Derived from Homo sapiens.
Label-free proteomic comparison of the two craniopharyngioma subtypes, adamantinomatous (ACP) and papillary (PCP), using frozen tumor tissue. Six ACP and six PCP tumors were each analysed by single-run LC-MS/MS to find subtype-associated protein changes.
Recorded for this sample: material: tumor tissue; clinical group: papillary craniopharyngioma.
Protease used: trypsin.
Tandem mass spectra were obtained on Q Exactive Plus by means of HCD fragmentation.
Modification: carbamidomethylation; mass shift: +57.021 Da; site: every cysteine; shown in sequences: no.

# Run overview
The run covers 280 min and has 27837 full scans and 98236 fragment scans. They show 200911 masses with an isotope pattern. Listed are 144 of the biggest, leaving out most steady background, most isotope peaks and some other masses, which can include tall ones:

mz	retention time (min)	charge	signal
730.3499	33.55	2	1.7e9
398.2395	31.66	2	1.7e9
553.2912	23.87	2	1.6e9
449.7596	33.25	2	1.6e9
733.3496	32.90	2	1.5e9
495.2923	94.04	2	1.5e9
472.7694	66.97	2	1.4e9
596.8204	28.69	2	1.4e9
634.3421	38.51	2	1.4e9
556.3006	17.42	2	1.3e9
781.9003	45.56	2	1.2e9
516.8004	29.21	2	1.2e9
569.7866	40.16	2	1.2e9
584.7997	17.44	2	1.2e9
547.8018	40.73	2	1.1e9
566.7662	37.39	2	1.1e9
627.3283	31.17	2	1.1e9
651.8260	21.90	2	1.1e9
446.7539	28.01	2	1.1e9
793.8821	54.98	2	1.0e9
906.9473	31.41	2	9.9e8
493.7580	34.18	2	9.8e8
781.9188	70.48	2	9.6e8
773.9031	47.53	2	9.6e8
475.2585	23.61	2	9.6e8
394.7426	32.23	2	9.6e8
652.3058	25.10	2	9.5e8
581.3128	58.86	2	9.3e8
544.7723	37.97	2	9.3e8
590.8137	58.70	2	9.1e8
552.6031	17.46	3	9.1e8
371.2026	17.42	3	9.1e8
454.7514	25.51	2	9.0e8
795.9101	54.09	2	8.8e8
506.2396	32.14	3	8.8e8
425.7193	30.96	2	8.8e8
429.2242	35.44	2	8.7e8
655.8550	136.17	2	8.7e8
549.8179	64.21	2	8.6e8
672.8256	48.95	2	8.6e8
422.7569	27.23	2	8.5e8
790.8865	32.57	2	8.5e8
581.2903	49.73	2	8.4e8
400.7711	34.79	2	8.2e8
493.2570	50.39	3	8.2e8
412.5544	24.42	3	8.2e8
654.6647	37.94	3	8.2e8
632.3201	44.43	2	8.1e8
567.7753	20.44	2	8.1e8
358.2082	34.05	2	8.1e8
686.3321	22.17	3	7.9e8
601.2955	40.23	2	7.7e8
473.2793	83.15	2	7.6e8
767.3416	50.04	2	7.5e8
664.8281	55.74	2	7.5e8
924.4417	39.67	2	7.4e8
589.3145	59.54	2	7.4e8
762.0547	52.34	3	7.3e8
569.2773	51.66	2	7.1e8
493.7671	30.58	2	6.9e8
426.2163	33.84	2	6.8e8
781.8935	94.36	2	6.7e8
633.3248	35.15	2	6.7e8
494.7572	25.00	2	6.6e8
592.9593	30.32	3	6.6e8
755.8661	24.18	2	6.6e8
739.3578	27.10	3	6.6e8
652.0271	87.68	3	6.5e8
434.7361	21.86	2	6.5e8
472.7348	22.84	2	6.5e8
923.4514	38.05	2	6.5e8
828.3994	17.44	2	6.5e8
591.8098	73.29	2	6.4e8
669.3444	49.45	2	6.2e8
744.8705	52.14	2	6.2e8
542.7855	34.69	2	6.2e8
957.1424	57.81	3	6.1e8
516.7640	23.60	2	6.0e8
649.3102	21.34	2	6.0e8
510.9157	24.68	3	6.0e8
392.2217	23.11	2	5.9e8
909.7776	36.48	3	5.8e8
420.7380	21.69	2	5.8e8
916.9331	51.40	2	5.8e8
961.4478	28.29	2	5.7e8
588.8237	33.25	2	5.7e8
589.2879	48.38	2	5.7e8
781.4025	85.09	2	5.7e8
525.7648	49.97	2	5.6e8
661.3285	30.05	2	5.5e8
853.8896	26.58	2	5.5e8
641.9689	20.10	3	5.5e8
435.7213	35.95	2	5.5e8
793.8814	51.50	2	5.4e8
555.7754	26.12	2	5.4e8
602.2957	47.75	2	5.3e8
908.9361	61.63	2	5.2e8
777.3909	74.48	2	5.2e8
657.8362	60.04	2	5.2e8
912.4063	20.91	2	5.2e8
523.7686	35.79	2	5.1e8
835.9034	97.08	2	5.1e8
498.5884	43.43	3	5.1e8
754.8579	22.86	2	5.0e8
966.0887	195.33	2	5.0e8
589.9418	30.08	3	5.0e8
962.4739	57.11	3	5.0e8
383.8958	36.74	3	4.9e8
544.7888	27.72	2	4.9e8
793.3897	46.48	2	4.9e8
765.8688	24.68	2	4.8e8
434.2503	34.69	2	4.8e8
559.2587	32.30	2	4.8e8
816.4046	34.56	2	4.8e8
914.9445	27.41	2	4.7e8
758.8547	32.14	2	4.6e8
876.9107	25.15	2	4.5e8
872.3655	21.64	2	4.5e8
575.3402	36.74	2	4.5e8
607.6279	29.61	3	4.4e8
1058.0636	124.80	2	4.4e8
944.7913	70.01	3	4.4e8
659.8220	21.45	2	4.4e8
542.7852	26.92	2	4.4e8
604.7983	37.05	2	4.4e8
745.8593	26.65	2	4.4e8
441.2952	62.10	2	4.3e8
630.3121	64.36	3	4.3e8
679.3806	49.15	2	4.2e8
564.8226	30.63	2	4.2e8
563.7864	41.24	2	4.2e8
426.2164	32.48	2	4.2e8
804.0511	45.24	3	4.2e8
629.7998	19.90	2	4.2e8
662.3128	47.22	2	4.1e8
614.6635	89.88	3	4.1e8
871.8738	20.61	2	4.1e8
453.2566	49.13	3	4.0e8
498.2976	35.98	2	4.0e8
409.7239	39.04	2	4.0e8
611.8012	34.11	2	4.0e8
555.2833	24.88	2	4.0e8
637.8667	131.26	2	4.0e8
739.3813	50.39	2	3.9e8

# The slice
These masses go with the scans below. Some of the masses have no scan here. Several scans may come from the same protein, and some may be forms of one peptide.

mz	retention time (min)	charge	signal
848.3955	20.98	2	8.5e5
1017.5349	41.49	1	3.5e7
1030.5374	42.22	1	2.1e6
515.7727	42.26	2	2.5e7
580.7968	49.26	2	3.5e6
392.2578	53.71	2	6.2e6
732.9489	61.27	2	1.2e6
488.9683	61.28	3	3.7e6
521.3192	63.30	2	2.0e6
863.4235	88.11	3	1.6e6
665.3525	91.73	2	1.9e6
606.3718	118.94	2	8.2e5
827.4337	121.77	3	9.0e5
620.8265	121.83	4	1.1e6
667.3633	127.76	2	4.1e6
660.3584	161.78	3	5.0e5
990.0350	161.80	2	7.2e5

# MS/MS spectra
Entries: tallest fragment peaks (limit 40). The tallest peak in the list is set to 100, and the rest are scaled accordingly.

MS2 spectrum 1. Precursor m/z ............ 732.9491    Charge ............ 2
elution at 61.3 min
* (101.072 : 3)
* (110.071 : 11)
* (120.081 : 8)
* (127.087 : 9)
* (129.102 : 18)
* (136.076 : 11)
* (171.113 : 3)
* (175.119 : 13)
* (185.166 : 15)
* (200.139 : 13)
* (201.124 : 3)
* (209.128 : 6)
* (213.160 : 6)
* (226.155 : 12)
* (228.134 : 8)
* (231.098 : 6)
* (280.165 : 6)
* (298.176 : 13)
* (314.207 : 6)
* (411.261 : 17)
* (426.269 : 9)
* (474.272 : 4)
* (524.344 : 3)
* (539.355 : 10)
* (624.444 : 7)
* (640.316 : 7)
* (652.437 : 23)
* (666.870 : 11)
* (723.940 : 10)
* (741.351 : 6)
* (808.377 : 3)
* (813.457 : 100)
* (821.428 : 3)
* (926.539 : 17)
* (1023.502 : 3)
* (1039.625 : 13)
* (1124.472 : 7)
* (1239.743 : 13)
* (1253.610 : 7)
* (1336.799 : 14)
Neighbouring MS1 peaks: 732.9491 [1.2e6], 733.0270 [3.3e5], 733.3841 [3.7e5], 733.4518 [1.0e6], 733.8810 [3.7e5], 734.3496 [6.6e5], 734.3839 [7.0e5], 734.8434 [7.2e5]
Top candidate: KPSLLIPQGSVVAR, 90%
From: Leukocyte immunoglobulin-like receptor subfamily B member 5 (LILRB5, O75023)
Explained peaks:
mz,ion
101.072,imm. Q
171.113,int(VA)
175.119,y1
201.124,int(SL)
209.128,b2-NH3
226.155,b2
280.165,int(PSL-H2O)
298.176,int(PSL)
314.207,int(SLL)
411.261,int(PSLL)
426.269,b4
524.344,int(PSLLI)
539.355,b5
624.444,a6
652.437,b6
723.940,p-H2O^2
813.457,y8
926.539,y9
1039.625,y10
1239.743,y12
1336.799,y13

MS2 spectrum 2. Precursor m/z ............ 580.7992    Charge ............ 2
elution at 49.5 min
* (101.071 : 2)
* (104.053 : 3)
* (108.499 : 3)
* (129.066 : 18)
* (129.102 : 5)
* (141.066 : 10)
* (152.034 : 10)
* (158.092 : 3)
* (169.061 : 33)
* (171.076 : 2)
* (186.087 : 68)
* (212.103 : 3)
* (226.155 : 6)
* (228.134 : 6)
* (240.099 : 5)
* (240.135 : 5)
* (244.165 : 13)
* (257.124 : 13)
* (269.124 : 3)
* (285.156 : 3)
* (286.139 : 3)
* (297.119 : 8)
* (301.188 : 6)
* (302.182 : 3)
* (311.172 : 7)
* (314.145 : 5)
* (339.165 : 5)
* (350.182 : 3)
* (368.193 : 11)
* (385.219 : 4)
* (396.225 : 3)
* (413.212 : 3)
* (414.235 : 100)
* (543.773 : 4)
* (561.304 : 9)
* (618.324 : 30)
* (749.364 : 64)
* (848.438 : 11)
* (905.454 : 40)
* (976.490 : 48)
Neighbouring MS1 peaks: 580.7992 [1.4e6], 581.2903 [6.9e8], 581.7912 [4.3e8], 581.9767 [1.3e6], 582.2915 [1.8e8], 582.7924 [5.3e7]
Top candidate: QVSVEEGERK, 90%
From: Ras-related protein Rab-6C (RAB6C, Q9H0N0)
Explained peaks:
mz,ion
101.071,a1
129.102,y1-H2O
228.134,b2
396.225,b4-H2O
414.235,b4
618.324,y5

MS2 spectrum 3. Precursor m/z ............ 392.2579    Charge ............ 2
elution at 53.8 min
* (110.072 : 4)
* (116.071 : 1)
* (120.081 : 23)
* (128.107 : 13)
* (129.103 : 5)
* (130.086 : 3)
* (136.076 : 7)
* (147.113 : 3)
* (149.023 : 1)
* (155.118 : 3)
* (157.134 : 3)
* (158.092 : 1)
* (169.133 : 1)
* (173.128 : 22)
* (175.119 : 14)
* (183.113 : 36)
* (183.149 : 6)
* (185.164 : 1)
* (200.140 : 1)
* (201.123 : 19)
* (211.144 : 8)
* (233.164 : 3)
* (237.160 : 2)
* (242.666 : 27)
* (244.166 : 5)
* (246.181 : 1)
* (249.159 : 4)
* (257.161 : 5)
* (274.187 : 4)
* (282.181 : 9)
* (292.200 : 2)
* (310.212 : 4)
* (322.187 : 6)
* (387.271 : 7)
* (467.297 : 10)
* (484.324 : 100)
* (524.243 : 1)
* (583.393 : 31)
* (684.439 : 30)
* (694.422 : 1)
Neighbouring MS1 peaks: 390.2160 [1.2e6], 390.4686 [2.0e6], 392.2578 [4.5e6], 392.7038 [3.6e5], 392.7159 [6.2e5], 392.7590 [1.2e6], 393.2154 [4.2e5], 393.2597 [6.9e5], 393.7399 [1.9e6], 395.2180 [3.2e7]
Top candidate: VTVPLVR, 99%
From: RNA-binding protein Raly (RALY, Q9UKM9)
Explained peaks:
mz,ion
158.092,y1-NH3
173.128,a2
175.119,y1
183.113,b2-H2O
183.149,int(PL-CO)
201.123,b2
211.144,int(PL)
242.666,y4^2
257.161,y2-NH3
274.187,y2
282.181,b3-H2O
292.200,y5^2
310.212,int(VPL)
387.271,y3
467.297,y4-NH3
484.324,y4
583.393,y5
684.439,y6

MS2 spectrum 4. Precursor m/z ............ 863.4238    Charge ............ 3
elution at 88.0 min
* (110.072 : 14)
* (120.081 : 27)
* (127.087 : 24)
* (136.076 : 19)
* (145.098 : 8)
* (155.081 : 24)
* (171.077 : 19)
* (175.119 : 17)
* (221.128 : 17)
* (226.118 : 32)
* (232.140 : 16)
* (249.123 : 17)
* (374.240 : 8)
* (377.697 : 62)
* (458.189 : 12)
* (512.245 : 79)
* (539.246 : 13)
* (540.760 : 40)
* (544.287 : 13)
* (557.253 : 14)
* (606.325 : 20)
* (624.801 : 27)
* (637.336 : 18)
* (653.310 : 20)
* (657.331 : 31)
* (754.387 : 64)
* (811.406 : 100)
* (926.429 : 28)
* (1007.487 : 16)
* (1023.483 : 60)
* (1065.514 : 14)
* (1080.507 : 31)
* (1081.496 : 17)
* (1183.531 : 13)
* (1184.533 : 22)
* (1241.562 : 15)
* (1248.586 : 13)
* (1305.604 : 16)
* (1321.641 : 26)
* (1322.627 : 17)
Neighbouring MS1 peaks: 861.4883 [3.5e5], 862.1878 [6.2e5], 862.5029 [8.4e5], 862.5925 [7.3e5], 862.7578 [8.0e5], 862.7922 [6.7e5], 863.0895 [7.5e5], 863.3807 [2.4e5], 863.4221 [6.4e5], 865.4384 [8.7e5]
Top candidate: no confident match

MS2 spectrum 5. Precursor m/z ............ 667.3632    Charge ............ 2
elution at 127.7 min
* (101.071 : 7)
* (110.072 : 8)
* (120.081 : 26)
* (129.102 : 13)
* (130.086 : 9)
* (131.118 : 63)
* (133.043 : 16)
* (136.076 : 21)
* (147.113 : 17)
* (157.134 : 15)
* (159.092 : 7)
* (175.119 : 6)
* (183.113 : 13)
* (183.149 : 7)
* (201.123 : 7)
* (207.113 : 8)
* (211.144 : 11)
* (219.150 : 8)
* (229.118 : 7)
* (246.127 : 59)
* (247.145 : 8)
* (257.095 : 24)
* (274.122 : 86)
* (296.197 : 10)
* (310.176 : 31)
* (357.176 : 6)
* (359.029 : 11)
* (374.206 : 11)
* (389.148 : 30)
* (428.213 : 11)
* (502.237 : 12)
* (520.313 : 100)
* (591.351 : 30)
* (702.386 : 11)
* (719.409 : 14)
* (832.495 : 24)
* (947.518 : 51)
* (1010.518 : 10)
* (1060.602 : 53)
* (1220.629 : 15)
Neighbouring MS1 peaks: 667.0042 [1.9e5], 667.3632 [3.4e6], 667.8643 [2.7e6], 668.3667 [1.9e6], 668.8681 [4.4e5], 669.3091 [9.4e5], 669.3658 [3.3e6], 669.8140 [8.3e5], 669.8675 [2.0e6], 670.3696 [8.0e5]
Top candidate: ICLDLQAPLYK, 99%
From: Platelet factor 4 (PF4, P02776)
Explained peaks:
mz,ion
101.071,imm. Q
129.102,y1-H2O
130.086,y1-NH3
133.043,imm. C(cam)
136.076,imm. Y
147.113,y1
183.149,int(PL-CO)
201.123,int(LD-CO)
211.144,int(PL)
229.118,int(LD)
246.127,a2
274.122,b2
310.176,y2
357.176,int(DLQ)
374.206,int(PLY)
389.148,int(CLD)
428.213,int(DLQA)
502.237,b4
520.313,y4
591.351,y5
702.386,y6-NH3
719.409,y6
832.495,y7
947.518,y8
1060.602,y9
1220.629,y10

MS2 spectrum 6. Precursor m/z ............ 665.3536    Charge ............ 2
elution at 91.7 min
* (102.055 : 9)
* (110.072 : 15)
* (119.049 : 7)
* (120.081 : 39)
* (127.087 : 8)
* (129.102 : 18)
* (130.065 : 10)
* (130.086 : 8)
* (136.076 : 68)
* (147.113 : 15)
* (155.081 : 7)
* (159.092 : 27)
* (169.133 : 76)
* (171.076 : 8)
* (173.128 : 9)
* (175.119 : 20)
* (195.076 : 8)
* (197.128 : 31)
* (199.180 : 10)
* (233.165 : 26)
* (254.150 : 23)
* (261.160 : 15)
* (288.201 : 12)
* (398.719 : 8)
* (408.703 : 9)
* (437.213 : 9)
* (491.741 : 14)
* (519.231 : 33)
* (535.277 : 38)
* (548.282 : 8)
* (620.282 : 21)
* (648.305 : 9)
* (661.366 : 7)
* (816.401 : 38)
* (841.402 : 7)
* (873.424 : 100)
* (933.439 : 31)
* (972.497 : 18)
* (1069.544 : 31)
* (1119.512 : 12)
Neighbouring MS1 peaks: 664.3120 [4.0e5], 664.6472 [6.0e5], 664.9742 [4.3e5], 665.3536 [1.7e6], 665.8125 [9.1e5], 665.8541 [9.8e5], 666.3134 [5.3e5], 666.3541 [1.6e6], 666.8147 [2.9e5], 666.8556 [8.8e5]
Top candidate: LFPVGPVTPSCR, 99%
From: Leukocyte immunoglobulin-like receptor subfamily B member 5 (LILRB5, O75023)
Explained peaks:
mz,ion
120.081,imm. F
127.087,int(GP-CO)
155.081,int(GP)
169.133,int(PV-CO)
175.119,y1
197.128,int(PV)
233.165,a2
254.150,int(PVG)
261.160,b2
408.703,y7^2
437.213,y8^2
519.231,y4
535.277,y10^2
620.282,y5
816.401,y7
873.424,y8
972.497,y9
1069.544,y10

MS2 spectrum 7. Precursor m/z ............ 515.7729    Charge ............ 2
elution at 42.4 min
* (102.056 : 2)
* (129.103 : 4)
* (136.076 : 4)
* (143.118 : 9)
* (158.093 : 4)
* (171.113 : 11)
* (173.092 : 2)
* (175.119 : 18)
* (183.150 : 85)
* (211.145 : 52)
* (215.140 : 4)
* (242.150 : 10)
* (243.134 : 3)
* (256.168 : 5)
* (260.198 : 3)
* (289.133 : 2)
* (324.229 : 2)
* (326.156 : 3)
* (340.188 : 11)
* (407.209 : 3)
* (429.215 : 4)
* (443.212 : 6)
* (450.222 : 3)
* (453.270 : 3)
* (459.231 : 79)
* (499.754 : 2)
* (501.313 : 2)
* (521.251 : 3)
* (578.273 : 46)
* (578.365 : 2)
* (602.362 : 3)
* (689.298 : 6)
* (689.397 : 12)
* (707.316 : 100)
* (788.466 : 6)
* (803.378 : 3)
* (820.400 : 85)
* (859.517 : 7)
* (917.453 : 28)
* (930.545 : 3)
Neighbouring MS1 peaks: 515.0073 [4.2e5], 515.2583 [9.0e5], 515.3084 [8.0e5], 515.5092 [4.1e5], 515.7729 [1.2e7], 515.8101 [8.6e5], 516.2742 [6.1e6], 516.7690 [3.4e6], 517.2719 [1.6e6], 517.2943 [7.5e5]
Top candidate: LPLEGNTMR, 99%
From: Nidogen-1 (NID1, P14543)
Explained peaks:
mz,ion
102.056,imm. E
158.093,y1-NH3
175.119,y1
183.150,a2
211.145,b2
215.140,int(LE-CO)
243.134,int(LE)
289.133,y2-NH3
324.229,b3
340.188,int(PLE)
407.209,y3
450.222,y8-H2O^2
453.270,b4
459.231,y8^2
521.251,y4
578.273,y5
707.316,y6
803.378,y7-NH3
820.400,y7
917.453,y8

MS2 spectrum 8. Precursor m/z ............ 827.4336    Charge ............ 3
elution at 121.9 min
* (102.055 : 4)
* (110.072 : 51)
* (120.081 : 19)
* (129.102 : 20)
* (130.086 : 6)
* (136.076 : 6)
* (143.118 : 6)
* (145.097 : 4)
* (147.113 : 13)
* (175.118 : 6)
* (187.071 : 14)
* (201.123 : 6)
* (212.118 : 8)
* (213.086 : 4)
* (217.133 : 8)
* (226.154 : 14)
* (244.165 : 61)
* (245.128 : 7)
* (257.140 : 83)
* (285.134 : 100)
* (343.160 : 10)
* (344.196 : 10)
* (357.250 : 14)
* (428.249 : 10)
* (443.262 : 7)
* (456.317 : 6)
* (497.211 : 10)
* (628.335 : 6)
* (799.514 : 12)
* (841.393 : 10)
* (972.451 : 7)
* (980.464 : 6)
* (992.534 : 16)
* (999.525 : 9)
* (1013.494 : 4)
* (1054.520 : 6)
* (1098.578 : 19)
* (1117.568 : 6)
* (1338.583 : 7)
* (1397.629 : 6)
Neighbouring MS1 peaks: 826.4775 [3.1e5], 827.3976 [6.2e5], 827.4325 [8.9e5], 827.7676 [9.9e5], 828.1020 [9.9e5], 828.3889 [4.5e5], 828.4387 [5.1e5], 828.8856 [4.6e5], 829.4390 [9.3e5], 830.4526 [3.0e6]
Top candidate: HFPDPLASSEKENTQPFVVLPK, 90%
From: Protein Niban 1 (NIBAN1, Q9BZQ8)
Explained peaks:
mz,ion
102.055,imm. E
110.072,imm. H
120.081,imm. F
129.102,y1-H2O
130.086,y1-NH3
147.113,y1
213.086,int(PD)
217.133,int(FP-CO)
226.154,y2-H2O
244.165,y2
245.128,int(FP)
257.140,a2
285.134,b2
344.196,int(PFV)
357.250,y3
443.262,int(PFVV)
456.317,y4
497.211,b4
799.514,y7
841.393,b15^2
992.534,y18^2
1098.578,y20^2

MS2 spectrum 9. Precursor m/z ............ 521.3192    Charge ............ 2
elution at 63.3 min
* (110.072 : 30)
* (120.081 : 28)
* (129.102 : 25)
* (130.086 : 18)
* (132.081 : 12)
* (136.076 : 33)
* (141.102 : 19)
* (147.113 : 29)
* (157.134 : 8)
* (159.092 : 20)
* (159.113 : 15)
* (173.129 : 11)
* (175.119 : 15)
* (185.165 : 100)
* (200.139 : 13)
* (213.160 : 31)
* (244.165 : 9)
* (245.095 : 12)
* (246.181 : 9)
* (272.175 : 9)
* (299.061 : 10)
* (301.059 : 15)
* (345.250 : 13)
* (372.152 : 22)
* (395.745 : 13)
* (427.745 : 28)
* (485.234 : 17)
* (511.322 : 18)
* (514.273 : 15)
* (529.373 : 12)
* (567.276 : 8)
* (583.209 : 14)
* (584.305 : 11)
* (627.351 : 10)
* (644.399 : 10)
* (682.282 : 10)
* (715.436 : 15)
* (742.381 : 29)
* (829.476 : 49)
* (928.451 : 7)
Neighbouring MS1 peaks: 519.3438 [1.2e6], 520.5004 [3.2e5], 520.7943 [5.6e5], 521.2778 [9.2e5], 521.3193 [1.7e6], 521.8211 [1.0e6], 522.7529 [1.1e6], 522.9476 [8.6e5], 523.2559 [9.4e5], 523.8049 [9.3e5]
Top candidate: VLNADAIVVK, 99%
From: Staphylococcal nuclease domain-containing protein 1 (SND1, Q7KZF4)
Explained peaks:
mz,ion
129.102,y1-H2O
130.086,y1-NH3
147.113,y1
185.165,a2
213.160,b2
246.181,y2
345.250,y3
372.152,int(NADA)
529.373,y5
567.276,b6-NH3
584.305,b6
644.399,y6
715.436,y7
829.476,y8

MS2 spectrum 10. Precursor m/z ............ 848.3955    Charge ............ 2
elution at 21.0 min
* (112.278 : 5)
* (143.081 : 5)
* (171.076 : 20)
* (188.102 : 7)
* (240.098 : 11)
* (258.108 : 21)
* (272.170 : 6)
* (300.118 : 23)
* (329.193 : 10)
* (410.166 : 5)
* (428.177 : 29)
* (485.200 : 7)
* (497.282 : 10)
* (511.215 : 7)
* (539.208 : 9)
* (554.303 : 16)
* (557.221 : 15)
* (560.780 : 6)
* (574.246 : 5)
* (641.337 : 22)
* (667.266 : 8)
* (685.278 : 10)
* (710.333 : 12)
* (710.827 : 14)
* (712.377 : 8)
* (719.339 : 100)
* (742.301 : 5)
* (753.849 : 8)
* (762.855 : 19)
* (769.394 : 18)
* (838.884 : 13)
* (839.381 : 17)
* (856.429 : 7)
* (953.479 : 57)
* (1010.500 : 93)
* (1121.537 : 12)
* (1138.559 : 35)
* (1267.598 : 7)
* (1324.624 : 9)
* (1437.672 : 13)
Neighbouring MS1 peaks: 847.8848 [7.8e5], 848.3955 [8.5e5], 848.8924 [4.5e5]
Top candidate: not identified

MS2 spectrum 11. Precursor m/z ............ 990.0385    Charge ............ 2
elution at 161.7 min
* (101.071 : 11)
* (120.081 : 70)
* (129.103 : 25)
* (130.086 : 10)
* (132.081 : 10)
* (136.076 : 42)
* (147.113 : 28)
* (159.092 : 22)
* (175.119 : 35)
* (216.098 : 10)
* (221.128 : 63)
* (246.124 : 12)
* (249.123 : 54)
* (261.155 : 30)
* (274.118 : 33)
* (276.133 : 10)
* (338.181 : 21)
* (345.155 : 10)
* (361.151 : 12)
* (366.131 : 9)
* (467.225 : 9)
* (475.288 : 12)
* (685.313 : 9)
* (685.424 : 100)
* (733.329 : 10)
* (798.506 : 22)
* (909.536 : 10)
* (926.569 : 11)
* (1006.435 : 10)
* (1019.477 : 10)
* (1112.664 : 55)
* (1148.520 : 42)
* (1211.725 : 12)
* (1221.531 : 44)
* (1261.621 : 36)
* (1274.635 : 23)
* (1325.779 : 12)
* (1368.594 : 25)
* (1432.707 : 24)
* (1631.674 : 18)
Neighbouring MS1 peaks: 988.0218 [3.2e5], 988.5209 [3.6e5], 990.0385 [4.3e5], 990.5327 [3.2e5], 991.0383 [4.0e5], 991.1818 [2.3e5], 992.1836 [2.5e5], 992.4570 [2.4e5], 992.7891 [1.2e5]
Top candidate: YGGTFQNVSVQLPITLNK, 99%
From: AP-2 complex subunit alpha-2 (AP2A2, O94973)
Explained peaks:
mz,ion
101.071,imm. Q
120.081,imm. F
129.103,y1-H2O
130.086,y1-NH3
136.076,imm. Y
147.113,y1
216.098,int(GGT)
221.128,int(TF-CO)
249.123,int(TF)
261.155,y2
276.133,int(FQ)
361.151,b4-H2O
475.288,y4
685.424,y6
798.506,y7
909.536,y8-NH3
926.569,y8
1112.664,y10
1211.725,y11
1325.779,y12

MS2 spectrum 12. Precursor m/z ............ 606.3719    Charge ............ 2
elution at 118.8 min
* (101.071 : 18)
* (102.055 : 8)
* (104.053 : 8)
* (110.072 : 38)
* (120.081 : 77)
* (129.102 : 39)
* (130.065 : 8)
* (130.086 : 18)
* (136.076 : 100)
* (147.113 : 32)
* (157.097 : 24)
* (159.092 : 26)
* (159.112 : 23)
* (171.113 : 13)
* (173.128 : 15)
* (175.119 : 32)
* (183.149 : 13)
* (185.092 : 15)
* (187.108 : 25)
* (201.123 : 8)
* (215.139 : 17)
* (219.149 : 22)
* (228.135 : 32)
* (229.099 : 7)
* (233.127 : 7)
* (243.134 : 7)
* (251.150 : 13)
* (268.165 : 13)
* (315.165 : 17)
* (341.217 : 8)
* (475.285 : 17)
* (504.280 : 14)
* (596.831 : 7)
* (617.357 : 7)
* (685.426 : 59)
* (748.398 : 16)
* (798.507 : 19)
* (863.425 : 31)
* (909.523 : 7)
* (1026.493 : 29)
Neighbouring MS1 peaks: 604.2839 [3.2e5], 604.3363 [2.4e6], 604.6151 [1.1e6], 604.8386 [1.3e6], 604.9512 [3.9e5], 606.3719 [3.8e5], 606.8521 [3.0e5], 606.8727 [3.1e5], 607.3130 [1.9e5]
Relative to scan 11, this peptide measures about 767.33 Da lighter. The peaks in common include scan 11's y1, y4, y6 and y7.
Top candidate: VSVQLPITLNK, 99%
From: AP-2 complex subunit alpha-2 (AP2A2, O94973)
Explained peaks:
mz,ion
101.071,imm. Q
129.102,y1-H2O
130.086,y1-NH3
147.113,y1
159.112,a2
187.108,b2
268.165,b3-H2O
315.165,int(SVQ)
341.217,int(VQL)
475.285,y4
685.426,y6
798.507,y7

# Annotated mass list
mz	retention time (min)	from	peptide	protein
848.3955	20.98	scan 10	unassigned	-
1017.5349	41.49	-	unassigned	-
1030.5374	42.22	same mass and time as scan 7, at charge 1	LPLEGNTMR	NID1
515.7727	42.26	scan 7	LPLEGNTMR	NID1
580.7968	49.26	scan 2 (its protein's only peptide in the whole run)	QVSVEEGERK	RAB6C (rests on one peptide)
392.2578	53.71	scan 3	VTVPLVR	RALY
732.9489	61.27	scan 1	KPSLLIPQGSVVAR	LILRB5
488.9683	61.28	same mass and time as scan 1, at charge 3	KPSLLIPQGSVVAR	LILRB5
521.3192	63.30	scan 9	VLNADAIVVK	SND1
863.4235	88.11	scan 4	unassigned	-
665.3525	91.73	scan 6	LFPVGPVTPSCR	LILRB5
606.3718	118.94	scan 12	VSVQLPITLNK	AP2A2
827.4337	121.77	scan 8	HFPDPLASSEKENTQPFVVLPK	NIBAN1
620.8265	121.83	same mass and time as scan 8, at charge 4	HFPDPLASSEKENTQPFVVLPK	NIBAN1
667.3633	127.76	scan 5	ICLDLQAPLYK	PF4
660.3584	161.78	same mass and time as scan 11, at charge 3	YGGTFQNVSVQLPITLNK	AP2A2
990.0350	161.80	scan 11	YGGTFQNVSVQLPITLNK	AP2A2

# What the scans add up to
- Scans 1 and 6: 2 peptides of Leukocyte immunoglobulin-like receptor subfamily B member 5 (LILRB5, O75023). These scans cover residues 179-190 and 223-236 of its 590 residues.
- Scans 11 and 12: 2 peptides of AP-2 complex subunit alpha-2 (AP2A2, O94973). These scans cover residues 808-825 of its 939 residues.